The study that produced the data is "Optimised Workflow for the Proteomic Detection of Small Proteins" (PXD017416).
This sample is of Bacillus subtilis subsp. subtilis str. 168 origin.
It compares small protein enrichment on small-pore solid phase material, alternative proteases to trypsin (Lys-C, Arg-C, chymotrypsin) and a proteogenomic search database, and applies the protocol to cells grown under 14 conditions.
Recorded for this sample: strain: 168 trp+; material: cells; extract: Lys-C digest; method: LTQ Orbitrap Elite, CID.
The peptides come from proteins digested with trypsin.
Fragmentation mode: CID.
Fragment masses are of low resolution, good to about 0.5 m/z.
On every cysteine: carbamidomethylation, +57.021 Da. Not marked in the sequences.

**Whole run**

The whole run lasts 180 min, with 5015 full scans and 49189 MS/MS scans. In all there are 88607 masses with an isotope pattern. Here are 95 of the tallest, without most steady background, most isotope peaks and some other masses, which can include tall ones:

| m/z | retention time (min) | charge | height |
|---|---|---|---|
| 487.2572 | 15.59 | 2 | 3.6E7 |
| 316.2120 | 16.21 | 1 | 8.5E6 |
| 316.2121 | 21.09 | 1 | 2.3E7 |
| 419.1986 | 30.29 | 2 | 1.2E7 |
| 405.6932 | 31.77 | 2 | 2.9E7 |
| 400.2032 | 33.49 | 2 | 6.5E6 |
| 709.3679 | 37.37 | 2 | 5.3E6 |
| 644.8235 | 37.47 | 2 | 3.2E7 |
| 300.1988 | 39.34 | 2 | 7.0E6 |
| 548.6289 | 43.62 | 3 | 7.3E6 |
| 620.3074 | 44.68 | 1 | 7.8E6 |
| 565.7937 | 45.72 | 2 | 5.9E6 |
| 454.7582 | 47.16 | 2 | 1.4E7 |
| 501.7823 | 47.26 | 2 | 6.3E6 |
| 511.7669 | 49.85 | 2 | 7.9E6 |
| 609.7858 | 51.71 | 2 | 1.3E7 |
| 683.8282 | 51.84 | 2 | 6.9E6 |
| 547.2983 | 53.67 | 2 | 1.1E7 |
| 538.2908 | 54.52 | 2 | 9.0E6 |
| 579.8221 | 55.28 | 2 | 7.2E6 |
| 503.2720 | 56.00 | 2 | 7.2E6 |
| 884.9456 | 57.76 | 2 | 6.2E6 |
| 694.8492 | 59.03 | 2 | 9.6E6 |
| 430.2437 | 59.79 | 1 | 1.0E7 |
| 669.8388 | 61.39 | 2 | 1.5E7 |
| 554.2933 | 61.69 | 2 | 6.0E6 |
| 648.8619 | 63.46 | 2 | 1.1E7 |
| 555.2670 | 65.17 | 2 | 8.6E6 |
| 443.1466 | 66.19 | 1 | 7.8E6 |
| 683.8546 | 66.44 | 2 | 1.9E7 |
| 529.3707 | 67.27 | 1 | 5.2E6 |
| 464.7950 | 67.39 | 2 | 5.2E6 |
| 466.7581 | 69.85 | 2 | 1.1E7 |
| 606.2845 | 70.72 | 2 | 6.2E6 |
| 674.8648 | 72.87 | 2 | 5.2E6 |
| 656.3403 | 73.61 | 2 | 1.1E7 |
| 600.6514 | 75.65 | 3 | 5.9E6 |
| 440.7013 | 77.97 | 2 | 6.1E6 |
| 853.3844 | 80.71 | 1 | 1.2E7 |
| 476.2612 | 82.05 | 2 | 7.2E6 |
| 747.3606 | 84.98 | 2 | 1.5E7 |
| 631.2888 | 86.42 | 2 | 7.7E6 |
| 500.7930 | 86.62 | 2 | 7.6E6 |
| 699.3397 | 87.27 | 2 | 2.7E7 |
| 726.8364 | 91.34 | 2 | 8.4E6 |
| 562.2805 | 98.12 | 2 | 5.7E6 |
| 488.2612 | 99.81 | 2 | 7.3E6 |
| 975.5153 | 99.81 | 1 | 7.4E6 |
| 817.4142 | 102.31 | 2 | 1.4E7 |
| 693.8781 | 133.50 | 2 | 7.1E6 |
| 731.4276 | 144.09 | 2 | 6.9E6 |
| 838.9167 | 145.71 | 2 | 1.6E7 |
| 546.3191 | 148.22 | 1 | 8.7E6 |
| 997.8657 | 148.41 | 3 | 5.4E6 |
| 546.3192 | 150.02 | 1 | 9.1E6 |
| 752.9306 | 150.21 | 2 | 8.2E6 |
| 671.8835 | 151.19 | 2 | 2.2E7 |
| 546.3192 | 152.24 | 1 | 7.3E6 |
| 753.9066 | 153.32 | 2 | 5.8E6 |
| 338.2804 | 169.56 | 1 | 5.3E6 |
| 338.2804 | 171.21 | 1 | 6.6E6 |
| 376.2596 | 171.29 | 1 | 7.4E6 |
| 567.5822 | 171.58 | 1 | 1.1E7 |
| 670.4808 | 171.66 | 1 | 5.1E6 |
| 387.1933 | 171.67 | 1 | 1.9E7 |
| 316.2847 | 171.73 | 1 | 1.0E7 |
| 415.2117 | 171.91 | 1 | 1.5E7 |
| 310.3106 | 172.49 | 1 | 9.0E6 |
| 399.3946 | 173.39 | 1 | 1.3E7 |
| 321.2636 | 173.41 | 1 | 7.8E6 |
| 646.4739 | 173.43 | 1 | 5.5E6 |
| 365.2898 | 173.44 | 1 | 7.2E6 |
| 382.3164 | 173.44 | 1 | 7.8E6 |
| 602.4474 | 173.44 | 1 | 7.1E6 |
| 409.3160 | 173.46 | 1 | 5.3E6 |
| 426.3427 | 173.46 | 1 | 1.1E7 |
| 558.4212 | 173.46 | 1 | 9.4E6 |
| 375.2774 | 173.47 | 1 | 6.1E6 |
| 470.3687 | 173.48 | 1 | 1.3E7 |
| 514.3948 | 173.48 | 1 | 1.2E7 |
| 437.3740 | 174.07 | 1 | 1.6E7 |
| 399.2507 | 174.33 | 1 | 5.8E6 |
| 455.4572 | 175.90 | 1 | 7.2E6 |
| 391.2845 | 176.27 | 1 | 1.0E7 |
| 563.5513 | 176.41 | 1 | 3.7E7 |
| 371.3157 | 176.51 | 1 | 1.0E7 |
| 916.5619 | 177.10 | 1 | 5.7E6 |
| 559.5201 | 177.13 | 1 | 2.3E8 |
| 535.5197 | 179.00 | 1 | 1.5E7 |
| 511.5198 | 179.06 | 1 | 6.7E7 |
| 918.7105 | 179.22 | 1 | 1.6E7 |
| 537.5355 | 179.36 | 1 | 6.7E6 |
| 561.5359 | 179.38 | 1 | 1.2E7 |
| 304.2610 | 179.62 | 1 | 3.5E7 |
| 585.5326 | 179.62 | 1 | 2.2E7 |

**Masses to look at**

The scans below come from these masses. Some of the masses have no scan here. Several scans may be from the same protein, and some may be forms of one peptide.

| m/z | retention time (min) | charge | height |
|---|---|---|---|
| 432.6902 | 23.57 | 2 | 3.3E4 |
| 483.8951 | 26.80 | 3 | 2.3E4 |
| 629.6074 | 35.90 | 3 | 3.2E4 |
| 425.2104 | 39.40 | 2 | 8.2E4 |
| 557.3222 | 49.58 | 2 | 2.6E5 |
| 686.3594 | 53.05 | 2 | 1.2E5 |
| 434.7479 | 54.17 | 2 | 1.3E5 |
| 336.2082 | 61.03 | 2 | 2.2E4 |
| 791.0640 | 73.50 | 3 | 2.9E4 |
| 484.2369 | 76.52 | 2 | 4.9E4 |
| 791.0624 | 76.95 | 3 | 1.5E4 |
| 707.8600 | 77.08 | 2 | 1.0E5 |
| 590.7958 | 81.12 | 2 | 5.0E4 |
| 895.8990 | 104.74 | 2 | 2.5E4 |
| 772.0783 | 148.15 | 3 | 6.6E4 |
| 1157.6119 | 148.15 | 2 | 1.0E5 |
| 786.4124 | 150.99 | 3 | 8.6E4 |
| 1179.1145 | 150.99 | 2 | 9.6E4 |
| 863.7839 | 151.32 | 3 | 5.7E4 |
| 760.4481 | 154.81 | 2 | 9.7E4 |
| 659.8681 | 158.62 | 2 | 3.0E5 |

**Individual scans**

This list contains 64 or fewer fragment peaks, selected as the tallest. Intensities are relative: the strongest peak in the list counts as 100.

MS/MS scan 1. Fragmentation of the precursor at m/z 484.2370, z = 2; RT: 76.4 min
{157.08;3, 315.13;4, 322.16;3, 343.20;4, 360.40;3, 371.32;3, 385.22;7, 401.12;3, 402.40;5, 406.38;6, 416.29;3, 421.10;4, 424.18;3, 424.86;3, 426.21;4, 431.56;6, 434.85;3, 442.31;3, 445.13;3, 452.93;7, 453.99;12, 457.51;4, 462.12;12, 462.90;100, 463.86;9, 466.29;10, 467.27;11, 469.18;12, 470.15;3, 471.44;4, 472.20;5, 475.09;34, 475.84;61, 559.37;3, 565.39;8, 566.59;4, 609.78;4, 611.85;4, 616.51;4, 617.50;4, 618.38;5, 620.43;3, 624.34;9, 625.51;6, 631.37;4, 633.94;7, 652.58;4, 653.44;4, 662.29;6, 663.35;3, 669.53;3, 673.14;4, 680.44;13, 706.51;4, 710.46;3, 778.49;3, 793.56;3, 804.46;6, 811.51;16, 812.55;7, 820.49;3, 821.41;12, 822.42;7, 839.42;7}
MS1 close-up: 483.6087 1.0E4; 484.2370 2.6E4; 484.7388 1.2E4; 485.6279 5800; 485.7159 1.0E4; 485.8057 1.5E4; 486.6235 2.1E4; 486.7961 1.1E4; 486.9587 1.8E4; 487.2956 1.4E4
Peptide call: [Carbamyl]-IMDRFDK
Probability correct: 0.80
Next best: none found
Peak identities: 565.39 (y4); 680.44 (y5); 811.51 (y6); 157.08 (b1); 559.37 (b4); 706.51 (b5); 821.41 (b6); 385.22 (b3-H2O); 804.46 (b6-NH3); 475.09 (precursor-H2O++); 812.55 (y6 isotope); 822.42 (b6 isotope)

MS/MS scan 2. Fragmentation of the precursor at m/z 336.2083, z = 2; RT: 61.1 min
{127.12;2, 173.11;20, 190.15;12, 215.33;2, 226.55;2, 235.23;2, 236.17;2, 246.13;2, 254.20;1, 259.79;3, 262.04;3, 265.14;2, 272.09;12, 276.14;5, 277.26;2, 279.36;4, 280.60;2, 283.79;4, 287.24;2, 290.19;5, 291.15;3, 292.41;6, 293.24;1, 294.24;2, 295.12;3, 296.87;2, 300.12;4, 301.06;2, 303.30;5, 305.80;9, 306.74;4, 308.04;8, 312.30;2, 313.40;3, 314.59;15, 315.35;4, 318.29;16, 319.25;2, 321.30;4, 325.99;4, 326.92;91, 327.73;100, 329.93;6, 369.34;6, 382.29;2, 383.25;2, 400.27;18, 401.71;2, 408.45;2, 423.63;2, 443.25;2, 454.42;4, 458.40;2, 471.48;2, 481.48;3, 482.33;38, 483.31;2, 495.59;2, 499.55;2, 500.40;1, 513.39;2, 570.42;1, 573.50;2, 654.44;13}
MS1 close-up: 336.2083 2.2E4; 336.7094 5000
Peptide call: TGIPVGK
Probability correct: 0.50
Next best: none found
Peak identities: 303.30 (y3); 400.27 (y4); 513.39 (y5); 272.09 (b3); 369.34 (b4); 326.92 (precursor-H2O++)

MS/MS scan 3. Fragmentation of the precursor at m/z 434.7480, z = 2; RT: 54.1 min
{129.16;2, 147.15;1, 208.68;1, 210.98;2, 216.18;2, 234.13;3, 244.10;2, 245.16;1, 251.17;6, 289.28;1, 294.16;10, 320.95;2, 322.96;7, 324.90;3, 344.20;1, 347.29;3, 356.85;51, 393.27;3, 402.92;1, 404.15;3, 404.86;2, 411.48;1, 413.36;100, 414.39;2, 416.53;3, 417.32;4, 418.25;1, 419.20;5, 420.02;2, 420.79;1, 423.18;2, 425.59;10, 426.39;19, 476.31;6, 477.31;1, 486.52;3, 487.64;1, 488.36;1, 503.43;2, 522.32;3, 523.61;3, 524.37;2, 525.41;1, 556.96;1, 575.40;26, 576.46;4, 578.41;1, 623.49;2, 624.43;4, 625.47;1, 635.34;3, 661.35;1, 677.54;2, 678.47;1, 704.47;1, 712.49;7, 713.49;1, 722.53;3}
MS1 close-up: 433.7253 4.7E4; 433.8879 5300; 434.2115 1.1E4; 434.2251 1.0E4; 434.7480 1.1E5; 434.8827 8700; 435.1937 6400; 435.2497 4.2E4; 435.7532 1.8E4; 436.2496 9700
Peptide call: [Carbamyl]-IHVEISK
Probability correct: 0.90
Next best: none found
Peak identities: 234.13 (y2); 347.29 (y3); 476.31 (y4); 575.40 (y5); 712.49 (y6); 356.85 (y6++); 294.16 (b2); 393.27 (b3); 522.32 (b4); 635.34 (b5); 722.53 (b6); 425.59 (precursor-H2O++); 477.31 (y4 isotope); 576.46 (y5 isotope); 713.49 (y6 isotope)

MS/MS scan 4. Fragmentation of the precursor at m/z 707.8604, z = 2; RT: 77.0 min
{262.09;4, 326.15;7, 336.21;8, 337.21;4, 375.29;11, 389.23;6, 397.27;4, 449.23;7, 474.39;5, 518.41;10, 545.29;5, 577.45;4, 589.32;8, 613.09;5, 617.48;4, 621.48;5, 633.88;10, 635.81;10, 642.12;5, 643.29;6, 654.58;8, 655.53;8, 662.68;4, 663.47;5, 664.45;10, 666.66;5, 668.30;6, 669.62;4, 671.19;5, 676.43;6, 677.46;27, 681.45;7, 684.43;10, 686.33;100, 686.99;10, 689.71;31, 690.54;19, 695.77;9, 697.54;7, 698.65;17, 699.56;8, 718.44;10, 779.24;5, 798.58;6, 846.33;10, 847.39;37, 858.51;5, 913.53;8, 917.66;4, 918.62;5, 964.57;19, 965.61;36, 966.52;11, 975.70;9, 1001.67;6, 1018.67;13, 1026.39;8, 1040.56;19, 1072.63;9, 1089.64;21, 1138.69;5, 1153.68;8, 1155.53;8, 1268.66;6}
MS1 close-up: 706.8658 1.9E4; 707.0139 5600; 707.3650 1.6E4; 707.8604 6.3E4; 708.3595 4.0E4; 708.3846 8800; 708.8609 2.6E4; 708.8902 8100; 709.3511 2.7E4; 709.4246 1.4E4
Peptide call: [Carbamyl]-TTENQNPLVLDK
Probability correct: 0.40
Next best: none found
Peak identities: 262.09 (y2); 474.39 (y4); 684.43 (y6); 798.58 (y7); 635.81 (y11++); 1153.68 (b10); 1268.66 (b11); 589.32 (a5); 913.53 (a8); 375.29 (y3 or b3); 1040.56 (b9 or y9)

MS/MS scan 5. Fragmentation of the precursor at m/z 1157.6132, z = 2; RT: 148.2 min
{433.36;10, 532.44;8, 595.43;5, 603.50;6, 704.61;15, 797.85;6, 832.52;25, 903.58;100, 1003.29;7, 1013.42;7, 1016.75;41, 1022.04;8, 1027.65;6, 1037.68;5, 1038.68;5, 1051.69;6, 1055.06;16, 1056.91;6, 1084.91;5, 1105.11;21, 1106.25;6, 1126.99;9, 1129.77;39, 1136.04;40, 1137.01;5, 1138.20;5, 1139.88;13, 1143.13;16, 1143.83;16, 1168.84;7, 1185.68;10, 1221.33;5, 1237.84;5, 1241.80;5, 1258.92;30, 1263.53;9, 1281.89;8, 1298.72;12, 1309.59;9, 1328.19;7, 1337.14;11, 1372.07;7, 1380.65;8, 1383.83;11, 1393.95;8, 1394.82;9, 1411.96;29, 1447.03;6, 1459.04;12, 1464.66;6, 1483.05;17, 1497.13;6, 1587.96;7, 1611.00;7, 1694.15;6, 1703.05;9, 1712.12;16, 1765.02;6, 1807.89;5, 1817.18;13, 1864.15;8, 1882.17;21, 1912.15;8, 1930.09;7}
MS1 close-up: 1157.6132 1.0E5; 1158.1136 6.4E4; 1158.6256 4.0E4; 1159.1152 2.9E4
Peptide call: DGVILNDESLELLAQTAVSQAK
Probability correct: 0.99
Next best: none found
Peak identities: 433.36 (y4); 532.44 (y5); 603.50 (y6); 704.61 (y7); 832.52 (y8); 903.58 (y9); 1016.75 (y10); 1129.77 (y11); 1258.92 (y12); 1372.07 (y13); 1459.04 (y14); 1587.96 (y15); 1703.05 (y16); 1817.18 (y17); 1930.09 (y18); 1022.04 (y19++); 1056.91 (b10); 1185.68 (b11); 1298.72 (b12); 1411.96 (b13); 1483.05 (b14); 1611.00 (b15); 1712.12 (b16); 1882.17 (b18); 1241.80 (y12-NH3); 1912.15 (y18-H2O); 1013.42 (y19-H2O++); 595.43 (b6-NH3); 1168.84 (b11-NH3); 1281.89 (b12-NH3); 1393.95 (b13-H2O); 1394.82 (b13-NH3); 1694.15 (b16-H2O); 1765.02 (b17-H2O); 1864.15 (b18-H2O); 1383.83 (a13)

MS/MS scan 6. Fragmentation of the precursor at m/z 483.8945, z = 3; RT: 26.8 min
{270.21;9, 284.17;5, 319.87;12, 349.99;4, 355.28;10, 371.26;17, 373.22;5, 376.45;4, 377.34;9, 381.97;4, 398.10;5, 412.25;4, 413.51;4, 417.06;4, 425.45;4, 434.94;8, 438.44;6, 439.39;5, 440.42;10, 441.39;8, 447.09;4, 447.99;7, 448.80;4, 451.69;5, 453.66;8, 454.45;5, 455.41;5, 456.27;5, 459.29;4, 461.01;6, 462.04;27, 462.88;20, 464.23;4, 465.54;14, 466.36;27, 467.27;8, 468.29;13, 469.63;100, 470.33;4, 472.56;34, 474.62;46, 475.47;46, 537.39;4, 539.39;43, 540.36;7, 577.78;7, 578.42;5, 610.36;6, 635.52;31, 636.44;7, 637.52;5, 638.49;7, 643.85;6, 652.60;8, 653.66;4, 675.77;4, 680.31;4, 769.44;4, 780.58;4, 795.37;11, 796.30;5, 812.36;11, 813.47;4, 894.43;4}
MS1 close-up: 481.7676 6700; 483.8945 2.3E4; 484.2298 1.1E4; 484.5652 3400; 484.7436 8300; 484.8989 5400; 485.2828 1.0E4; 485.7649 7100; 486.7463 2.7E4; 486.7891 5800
Peptide call: [Carbamyl]-HDASQDDVALAHK
Probability correct: 0.85
Next best: none found
Peak identities: 284.17 (y2); 355.28 (y3); 468.29 (y4); 539.39 (y5); 270.21 (y5++); 638.49 (y6); 319.87 (y6++); 377.34 (y7++); 635.52 (y12++); 812.36 (b7); 456.27 (b8++); 540.36 (y5 isotope); 813.47 (b7 isotope)

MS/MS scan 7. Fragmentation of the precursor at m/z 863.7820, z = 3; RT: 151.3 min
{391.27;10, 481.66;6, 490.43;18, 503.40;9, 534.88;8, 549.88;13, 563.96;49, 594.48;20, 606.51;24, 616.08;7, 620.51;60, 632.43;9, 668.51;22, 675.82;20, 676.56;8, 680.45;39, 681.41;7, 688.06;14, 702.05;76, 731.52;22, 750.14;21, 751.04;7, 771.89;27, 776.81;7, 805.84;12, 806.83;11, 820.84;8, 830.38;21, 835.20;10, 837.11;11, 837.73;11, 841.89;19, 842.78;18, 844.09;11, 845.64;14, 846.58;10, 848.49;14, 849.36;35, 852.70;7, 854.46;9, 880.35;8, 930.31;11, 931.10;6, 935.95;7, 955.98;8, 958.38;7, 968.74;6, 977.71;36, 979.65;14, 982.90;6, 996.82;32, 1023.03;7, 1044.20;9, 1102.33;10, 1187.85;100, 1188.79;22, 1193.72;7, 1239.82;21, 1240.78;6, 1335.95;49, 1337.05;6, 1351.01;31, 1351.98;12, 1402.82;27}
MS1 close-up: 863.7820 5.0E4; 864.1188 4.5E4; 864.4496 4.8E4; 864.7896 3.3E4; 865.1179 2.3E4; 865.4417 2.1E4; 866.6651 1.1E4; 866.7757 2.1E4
Peptide call: [Carbamyl]-ETRLHPSDFIYPIFVVEGLEGK
Probability correct: 0.75
Next best: none found
Peak identities: 503.40 (y5); 632.43 (y6); 731.52 (y7); 977.71 (y9); 1187.85 (y11); 594.48 (y11++); 1351.01 (y12); 675.82 (y12++); 955.98 (y17++); 680.45 (b5); 490.43 (b8++); 563.96 (b9++); 1239.82 (b10); 1402.82 (b11); 702.05 (b11++); 930.31 (b15++); 1044.20 (b17++); 1193.72 (b20++); 620.51 (b10++ or b15+++); 979.65 (b8 or b16++); 681.41 (b5 isotope); 1188.79 (y11 isotope); 1240.78 (b10 isotope); 1351.98 (y12 isotope)

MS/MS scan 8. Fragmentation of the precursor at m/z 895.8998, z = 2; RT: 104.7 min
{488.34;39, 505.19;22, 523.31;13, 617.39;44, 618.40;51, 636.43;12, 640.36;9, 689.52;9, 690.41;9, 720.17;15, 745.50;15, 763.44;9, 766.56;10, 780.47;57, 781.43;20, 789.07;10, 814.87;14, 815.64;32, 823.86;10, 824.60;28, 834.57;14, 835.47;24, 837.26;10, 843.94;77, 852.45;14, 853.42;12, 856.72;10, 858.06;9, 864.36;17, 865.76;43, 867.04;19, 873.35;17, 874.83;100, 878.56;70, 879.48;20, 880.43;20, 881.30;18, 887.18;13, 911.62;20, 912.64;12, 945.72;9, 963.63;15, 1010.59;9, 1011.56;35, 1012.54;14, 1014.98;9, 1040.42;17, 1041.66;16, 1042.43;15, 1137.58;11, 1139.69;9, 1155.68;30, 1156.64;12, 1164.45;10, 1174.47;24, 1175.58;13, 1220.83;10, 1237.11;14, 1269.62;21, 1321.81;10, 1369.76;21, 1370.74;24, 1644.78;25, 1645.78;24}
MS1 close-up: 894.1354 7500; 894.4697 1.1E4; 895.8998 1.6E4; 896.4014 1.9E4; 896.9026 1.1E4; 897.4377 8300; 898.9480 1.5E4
Peptide call: [Carbamyl]-TNYTLDEMYENNIK
Probability correct: 0.90
Next best: none found
Peak identities: 488.34 (y4); 617.39 (y5); 780.47 (y6); 911.62 (y7); 1040.42 (y8); 1155.68 (y9); 1369.76 (y11); 523.31 (b4); 636.43 (b5); 880.43 (b7); 1011.56 (b8); 1174.47 (b9); 1644.78 (b13); 763.44 (y6-NH3); 1137.58 (y9-H2O); 505.19 (b4-H2O); 618.40 (b5-H2O); 852.45 (a7); 887.18 (precursor-H2O++); 781.43 (y6 isotope); 912.64 (y7 isotope); 1012.54 (b8 isotope); 1156.64 (y9 isotope); 1175.58 (b9 isotope); 1645.78 (b13 isotope)

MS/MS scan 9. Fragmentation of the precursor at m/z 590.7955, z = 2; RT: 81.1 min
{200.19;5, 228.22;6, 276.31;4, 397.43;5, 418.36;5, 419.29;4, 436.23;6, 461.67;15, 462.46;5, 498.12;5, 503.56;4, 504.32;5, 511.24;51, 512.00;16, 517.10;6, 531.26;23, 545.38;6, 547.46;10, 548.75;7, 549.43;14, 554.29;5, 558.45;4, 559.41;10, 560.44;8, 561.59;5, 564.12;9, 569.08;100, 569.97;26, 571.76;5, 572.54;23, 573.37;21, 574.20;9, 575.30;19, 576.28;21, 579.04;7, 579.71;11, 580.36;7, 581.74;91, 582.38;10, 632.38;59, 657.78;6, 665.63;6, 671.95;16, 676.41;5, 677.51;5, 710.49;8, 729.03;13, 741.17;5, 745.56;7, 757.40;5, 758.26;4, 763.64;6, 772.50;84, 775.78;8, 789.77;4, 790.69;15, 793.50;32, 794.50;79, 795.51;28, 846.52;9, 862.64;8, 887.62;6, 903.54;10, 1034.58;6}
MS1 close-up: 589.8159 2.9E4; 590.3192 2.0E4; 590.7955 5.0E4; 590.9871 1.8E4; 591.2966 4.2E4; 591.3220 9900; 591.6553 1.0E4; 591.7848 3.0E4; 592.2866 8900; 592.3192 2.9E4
Peptide call: [Carbamyl]-YQTLGGEIEK
Probability correct: 0.85
Next best: none found
Peak identities: 276.31 (y2); 575.30 (y5); 632.38 (y6); 745.56 (y7); 846.52 (y8); 436.23 (b3); 549.43 (b4); 1034.58 (b9); 558.45 (y5-NH3); 418.36 (b3-H2O); 531.26 (b4-H2O); 581.74 (precursor-H2O++)

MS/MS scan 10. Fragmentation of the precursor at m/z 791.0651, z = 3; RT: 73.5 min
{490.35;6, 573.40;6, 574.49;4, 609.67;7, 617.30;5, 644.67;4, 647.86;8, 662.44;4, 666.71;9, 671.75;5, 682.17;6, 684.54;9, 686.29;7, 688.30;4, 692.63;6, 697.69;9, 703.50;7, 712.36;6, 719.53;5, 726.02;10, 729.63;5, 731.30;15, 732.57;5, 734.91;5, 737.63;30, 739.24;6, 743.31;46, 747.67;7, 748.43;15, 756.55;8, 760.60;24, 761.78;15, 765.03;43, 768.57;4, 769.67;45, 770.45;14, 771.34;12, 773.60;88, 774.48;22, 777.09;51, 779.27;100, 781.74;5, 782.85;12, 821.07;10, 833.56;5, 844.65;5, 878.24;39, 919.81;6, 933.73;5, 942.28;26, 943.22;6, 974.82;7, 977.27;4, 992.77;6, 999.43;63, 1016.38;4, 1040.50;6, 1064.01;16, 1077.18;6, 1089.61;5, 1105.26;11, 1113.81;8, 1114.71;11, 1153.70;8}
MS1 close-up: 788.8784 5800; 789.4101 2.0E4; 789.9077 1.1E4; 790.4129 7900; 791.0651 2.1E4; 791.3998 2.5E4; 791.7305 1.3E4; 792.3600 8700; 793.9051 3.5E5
Peptide call: [Carbamyl]-TTENQNPLVLDKNEEISQQK
Probability correct: 0.80
Next best: none found
Peak identities: 490.35 (y4); 732.57 (y6); 821.07 (y14++); 878.24 (y15++); 942.28 (y16++); 999.43 (y17++); 1064.01 (y18++); 743.31 (y19+++); 617.30 (b5); 731.30 (b6); 1040.50 (b9); 1153.70 (b10); 666.71 (y11++ or y17+++)

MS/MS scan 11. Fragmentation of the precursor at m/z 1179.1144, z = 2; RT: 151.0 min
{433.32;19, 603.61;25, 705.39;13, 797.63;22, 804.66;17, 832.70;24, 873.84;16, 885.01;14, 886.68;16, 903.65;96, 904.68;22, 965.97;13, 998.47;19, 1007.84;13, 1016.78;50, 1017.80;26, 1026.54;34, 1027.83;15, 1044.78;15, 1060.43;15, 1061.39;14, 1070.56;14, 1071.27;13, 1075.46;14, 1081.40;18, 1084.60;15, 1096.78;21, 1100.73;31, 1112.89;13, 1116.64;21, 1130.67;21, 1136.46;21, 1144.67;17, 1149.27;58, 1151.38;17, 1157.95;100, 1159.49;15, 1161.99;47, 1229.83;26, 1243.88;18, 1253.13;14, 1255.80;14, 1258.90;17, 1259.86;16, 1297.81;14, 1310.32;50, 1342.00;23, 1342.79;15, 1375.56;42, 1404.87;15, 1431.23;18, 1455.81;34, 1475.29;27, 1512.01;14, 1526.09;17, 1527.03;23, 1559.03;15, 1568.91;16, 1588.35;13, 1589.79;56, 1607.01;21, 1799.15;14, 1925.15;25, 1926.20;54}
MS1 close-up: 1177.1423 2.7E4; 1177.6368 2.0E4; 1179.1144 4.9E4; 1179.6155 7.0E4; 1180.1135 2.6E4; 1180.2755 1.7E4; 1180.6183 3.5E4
Peptide call: [Carbamyl]-DGVILNDESLELLAQTAVSQAK
Probability correct: 0.30
Next best: none found
Peak identities: 433.32 (y4); 603.61 (y6); 832.70 (y8); 903.65 (y9); 1016.78 (y10); 1258.90 (y12); 965.97 (y18++); 1526.09 (b14); 1925.15 (b18); 886.68 (y9-NH3); 1112.89 (y11-NH3); 1799.15 (y17-H2O); 904.68 (y9 isotope); 1017.80 (y10 isotope); 1259.86 (y12 isotope)

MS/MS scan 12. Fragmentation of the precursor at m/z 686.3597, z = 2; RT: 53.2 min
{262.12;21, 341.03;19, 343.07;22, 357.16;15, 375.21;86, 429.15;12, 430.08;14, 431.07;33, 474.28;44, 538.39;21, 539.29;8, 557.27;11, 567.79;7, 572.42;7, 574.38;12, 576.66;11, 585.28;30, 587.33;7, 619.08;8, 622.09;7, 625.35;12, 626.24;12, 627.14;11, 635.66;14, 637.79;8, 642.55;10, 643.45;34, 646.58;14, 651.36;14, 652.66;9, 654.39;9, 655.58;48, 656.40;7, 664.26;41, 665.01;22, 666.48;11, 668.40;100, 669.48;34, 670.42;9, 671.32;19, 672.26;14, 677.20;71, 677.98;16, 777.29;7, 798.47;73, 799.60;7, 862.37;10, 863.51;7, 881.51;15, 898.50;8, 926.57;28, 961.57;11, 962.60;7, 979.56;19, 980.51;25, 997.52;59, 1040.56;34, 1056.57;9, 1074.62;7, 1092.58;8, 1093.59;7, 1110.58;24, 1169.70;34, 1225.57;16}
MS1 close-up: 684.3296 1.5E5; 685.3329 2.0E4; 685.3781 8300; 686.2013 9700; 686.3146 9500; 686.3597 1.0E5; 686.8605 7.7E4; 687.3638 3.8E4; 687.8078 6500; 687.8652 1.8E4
Peptide call: TTENQNPLVLDK
Probability correct: 0.99
Next best: none found
Peak identities: 262.12 (y2); 375.21 (y3); 474.28 (y4); 587.33 (y5); 798.47 (y7); 926.57 (y8); 1040.56 (y9); 1169.70 (y10); 585.28 (y10++); 574.38 (b5); 898.50 (b8); 997.52 (b9); 1110.58 (b10); 1225.57 (b11); 357.16 (y3-H2O); 429.15 (b4-NH3); 557.27 (b5-NH3); 671.32 (b6-NH3); 979.56 (b9-H2O); 980.51 (b9-NH3); 1092.58 (b10-H2O); 677.20 (precursor-H2O++); 799.60 (y7 isotope)

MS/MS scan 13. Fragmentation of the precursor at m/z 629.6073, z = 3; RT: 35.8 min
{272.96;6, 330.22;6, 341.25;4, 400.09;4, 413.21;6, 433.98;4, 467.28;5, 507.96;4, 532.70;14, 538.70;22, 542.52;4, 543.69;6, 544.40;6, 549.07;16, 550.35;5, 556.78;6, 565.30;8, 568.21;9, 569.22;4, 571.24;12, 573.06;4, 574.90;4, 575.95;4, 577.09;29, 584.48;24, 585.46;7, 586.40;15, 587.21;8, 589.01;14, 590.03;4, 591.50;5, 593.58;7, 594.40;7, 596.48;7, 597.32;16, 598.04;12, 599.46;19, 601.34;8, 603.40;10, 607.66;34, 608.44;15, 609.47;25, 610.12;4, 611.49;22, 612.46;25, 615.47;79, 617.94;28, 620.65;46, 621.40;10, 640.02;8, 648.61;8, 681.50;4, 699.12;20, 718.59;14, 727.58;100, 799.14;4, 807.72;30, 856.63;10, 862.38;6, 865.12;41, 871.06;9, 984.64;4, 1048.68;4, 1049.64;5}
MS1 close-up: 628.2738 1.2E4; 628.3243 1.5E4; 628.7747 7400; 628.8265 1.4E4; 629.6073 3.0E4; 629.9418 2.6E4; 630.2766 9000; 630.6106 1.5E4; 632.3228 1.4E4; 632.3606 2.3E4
Peptide call: [Carbamyl]-DDCGTQAYHDHGIVQK
Probability correct: 0.75
Next best: none found
Peak identities: 544.40 (y5); 681.50 (y6); 341.25 (y6++); 467.28 (y8++); 549.07 (y9++); 584.48 (y10++); 648.61 (y11++); 699.12 (y12++); 727.58 (y13++); 807.72 (y14++); 865.12 (y15++); 577.09 (y15+++); 433.98 (b3); 871.06 (b15++); 718.59 (y13-H2O++); 538.70 (y14+++ or b14+++)

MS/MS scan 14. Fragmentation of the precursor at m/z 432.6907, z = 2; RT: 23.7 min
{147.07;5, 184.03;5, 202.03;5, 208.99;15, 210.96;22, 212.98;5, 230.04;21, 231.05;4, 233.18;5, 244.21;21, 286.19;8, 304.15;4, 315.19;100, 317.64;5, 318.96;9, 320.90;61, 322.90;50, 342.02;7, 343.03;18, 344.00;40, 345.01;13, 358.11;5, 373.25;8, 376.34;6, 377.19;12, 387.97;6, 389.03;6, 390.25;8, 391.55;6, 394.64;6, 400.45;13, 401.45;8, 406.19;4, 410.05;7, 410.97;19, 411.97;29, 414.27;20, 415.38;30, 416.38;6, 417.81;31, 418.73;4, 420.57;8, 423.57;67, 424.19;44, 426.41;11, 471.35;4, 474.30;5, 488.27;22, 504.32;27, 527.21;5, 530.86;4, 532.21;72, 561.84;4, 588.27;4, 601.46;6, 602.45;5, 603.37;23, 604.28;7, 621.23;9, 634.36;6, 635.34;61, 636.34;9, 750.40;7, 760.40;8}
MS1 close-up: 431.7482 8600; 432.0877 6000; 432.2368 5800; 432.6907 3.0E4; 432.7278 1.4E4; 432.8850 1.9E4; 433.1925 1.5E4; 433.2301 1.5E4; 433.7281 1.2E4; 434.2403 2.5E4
Peptide call: NDFDEPK
Probability correct: 0.99
Next best: none found
Peak identities: 147.07 (y1); 244.21 (y2); 373.25 (y3); 488.27 (y4); 635.34 (y5); 750.40 (y6); 230.04 (b2); 377.19 (b3); 621.23 (b5); 202.03 (a2); 423.57 (precursor-H2O++); 636.34 (y5 isotope)

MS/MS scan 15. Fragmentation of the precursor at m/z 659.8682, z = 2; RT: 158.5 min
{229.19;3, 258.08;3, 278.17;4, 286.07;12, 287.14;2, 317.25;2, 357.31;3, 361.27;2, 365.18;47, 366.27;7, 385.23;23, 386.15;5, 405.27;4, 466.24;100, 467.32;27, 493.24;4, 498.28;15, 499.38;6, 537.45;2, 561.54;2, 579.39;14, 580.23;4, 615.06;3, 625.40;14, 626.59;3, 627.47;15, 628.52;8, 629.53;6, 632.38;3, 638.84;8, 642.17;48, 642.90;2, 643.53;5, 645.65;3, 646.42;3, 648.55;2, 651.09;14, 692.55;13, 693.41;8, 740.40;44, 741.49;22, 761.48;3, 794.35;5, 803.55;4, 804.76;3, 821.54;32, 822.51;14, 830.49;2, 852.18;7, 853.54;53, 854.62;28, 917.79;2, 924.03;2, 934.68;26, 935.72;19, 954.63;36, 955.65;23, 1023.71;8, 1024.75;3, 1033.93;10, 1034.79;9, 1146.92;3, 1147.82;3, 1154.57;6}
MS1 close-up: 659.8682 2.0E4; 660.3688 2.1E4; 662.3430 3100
Peptide call: [Carbamyl]-EIVLEILTSMK
Probability correct: 0.90
Next best: none found
Peak identities: 278.17 (y2); 365.18 (y3); 466.24 (y4); 579.39 (y5); 692.55 (y6); 821.54 (y7); 934.68 (y8); 1033.93 (y9); 1146.92 (y10); 286.07 (b2); 385.23 (b3); 498.28 (b4); 627.47 (b5); 740.40 (b6); 853.54 (b7); 954.63 (b8); 803.55 (y7-H2O); 1023.71 (b9-H2O); 1154.57 (b10-H2O); 258.08 (a2); 357.31 (a3); 651.09 (precursor-H2O++); 366.27 (y3 isotope); 386.15 (b3 isotope); 467.32 (y4 isotope); 499.38 (b4 isotope); 580.23 (y5 isotope); 628.52 (b5 isotope); 741.49 (b6 isotope); 822.51 (y7 isotope); 854.62 (b7 isotope); 935.72 (y8 isotope); 955.65 (b8 isotope); 1024.75 (b9-H2O isotope)

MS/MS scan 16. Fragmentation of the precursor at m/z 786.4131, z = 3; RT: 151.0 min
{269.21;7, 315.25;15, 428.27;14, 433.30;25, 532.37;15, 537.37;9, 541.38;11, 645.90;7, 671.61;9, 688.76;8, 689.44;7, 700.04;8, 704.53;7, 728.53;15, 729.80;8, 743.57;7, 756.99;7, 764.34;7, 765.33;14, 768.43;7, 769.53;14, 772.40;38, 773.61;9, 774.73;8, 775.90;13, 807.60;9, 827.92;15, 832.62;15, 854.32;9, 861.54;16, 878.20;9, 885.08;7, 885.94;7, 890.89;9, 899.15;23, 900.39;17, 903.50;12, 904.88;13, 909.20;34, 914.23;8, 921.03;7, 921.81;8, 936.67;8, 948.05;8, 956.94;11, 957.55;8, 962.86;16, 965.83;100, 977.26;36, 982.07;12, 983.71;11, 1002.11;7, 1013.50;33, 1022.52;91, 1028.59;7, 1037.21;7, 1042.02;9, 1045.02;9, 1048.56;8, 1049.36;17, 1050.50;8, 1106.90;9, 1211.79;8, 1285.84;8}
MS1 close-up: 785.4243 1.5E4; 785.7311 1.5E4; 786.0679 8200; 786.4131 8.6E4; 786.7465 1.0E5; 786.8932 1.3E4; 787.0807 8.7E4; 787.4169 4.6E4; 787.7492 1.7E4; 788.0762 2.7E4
Peptide call: [Carbamyl]-DGVILNDESLELLAQTAVSQAK
Probability correct: 0.35
Next best: none found
Peak identities: 433.30 (y4); 532.37 (y5); 704.53 (y7); 832.62 (y8); 903.50 (y9); 909.20 (y17++); 965.83 (y18++); 1022.52 (y19++); 315.25 (b3); 428.27 (b4); 541.38 (b5); 671.61 (b12++); 878.20 (b16++)

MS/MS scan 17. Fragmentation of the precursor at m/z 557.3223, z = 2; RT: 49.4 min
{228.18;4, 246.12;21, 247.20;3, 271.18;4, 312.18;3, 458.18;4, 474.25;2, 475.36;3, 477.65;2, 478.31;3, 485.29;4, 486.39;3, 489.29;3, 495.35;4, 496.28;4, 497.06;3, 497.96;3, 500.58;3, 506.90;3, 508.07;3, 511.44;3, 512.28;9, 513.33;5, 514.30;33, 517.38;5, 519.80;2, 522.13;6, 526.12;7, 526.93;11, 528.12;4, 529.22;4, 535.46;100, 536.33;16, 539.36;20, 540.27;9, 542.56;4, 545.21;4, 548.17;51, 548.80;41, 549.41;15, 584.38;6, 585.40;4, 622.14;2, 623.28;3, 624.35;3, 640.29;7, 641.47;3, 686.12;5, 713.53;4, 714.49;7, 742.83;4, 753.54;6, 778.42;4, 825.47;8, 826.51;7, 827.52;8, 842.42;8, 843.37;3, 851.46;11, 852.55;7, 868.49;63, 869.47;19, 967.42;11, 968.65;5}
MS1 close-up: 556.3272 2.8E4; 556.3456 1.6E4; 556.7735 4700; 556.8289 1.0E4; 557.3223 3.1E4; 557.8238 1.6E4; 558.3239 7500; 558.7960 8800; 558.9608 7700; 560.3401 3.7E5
Peptide call: [Carbamyl]-RLAQQIDVK
Probability correct: 0.55
Next best: none found
Peak identities: 246.12 (y2); 474.25 (y4); 512.28 (b4); 640.29 (b5); 753.54 (b6); 868.49 (b7); 967.42 (b8); 228.18 (y2-H2O); 584.38 (y5-H2O); 623.28 (b5-NH3); 851.46 (b7-NH3); 548.17 (precursor-H2O++); 641.47 (b5 isotope); 852.55 (b7-NH3 isotope); 869.47 (b7 isotope)

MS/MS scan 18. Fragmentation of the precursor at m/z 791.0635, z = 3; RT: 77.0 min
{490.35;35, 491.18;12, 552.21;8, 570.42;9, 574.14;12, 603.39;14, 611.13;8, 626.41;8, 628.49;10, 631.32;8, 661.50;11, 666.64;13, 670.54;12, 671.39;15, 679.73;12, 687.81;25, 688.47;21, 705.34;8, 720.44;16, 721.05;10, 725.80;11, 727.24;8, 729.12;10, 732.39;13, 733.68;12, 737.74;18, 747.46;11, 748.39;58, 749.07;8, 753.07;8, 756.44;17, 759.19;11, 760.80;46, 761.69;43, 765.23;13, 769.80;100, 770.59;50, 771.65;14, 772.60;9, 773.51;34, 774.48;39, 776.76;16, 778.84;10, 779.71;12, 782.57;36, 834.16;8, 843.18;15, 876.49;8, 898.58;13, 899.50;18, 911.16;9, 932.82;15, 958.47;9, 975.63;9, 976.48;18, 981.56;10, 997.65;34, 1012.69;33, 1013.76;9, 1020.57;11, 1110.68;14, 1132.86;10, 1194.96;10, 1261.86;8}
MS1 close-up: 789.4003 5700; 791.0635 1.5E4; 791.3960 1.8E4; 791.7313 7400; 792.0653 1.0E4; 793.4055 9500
Compared with scan 12, the neutral mass is about 999.46 Da heavier. The peaks in common include scan 12's b8, b9 and b10. Moved by the same mass: that scan's y2 to 1261.86 (y10 here).
Peptide call: TTENQNPLVLDK[Carbamyl]NEEISQQK
Probability correct: 0.85
Next best: none found
Peak identities: 490.35 (y4); 603.39 (y5); 732.39 (y6); 975.63 (y8); 1261.86 (y10); 631.32 (y10++); 687.81 (y11++); 737.74 (y12++); 899.50 (y15++); 1020.57 (y17++); 898.58 (b8); 997.65 (b9); 1110.68 (b10); 671.39 (b6-NH3); 574.14 (b5 or y9++); 491.18 (y4 isotope)

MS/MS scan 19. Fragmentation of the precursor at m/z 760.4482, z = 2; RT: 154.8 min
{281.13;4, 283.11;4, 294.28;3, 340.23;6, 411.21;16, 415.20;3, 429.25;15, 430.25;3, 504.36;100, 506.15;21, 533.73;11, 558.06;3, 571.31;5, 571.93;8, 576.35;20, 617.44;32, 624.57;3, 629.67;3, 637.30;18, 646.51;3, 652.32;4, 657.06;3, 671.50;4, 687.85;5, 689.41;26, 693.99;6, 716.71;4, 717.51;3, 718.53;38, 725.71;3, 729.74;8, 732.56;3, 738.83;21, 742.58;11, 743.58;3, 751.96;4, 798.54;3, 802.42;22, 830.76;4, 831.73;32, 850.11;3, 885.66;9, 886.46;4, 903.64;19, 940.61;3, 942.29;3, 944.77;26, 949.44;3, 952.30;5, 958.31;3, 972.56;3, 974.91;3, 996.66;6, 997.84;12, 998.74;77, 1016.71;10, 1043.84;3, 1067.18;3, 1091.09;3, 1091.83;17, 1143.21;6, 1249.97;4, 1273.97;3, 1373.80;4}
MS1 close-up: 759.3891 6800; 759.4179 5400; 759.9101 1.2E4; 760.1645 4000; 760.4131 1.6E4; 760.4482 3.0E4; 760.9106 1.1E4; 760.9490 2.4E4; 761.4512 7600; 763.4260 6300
Peptide call: [Carbamyl]-INSAFIITIPIFK
Probability correct: 0.90
Next best: none found
Peak identities: 294.28 (y2); 504.36 (y4); 617.44 (y5); 718.53 (y6); 831.73 (y7); 944.77 (y8); 1091.83 (y9); 1249.97 (y11); 429.25 (b4); 576.35 (b5); 689.41 (b6); 802.42 (b7); 903.64 (b8); 1016.71 (b9); 1373.80 (b12); 340.23 (b3-H2O); 411.21 (b4-H2O); 671.50 (b6-H2O); 885.66 (b8-H2O); 998.74 (b9-H2O); 430.25 (b4 isotope)

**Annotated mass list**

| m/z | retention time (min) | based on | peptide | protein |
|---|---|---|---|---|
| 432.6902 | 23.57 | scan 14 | NDFDEPK | yceH |
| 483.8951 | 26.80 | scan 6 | [Carbamyl]-HDASQDDVALAHK | ymaD |
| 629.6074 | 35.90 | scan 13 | [Carbamyl]-DDCGTQAYHDHGIVQK (uncertain) | hemB, if the peptide is right |
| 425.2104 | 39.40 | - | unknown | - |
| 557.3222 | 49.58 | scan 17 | [Carbamyl]-RLAQQIDVK (uncertain) | yceH, if the peptide is right |
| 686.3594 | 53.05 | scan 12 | TTENQNPLVLDK | yceH |
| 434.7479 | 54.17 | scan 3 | [Carbamyl]-IHVEISK | yceH |
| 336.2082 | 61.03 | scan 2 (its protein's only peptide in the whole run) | TGIPVGK (uncertain) | clpE, if the peptide is right (rests on one peptide) |
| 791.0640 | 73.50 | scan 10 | [Carbamyl]-TTENQNPLVLDKNEEISQQK (uncertain) | yceH, if the peptide is right |
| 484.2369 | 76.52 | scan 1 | [Carbamyl]-IMDRFDK (uncertain) | yceH, if the peptide is right |
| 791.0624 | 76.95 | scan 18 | TTENQNPLVLDK[Carbamyl]NEEISQQK | yceH |
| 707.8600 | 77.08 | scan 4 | [Carbamyl]-TTENQNPLVLDK (only a guess) | yceH, if the peptide is right |
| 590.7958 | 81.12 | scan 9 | [Carbamyl]-YQTLGGEIEK | yceH |
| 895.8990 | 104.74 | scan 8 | [Carbamyl]-TNYTLDEMYENNIK | yceH |
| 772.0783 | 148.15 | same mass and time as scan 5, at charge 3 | DGVILNDESLELLAQTAVSQAK | hemB |
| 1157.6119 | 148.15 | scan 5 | DGVILNDESLELLAQTAVSQAK | hemB |
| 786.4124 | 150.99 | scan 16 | [Carbamyl]-DGVILNDESLELLAQTAVSQAK (only a guess) | hemB, if the peptide is right |
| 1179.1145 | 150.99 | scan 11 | [Carbamyl]-DGVILNDESLELLAQTAVSQAK (only a guess) | hemB, if the peptide is right |
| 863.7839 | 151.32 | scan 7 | [Carbamyl]-ETRLHPSDFIYPIFVVEGLEGK (uncertain) | hemB, if the peptide is right |
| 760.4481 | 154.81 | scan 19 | [Carbamyl]-INSAFIITIPIFK | yceH |
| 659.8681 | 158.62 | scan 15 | [Carbamyl]-EIVLEILTSMK | hemB |

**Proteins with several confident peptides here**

- Scans 3, 8, 9, 12, 14, 18 and 19: 7 peptides of Uncharacterized protein YceH (yceH, O34833). These scans cover residues 2-21, 97-103, 124-140, 148-161 and 247-259 of its 363 residues. Scans 1, 4, 10 and 17 may belong here too.
- Scans 5 and 15: 2 peptides of Delta-aminolevulinic acid dehydratase (hemB, P30950). These scans cover residues 135-156 and 293-303 of its 324 residues. Scans 7, 11, 13 and 16 may belong here too.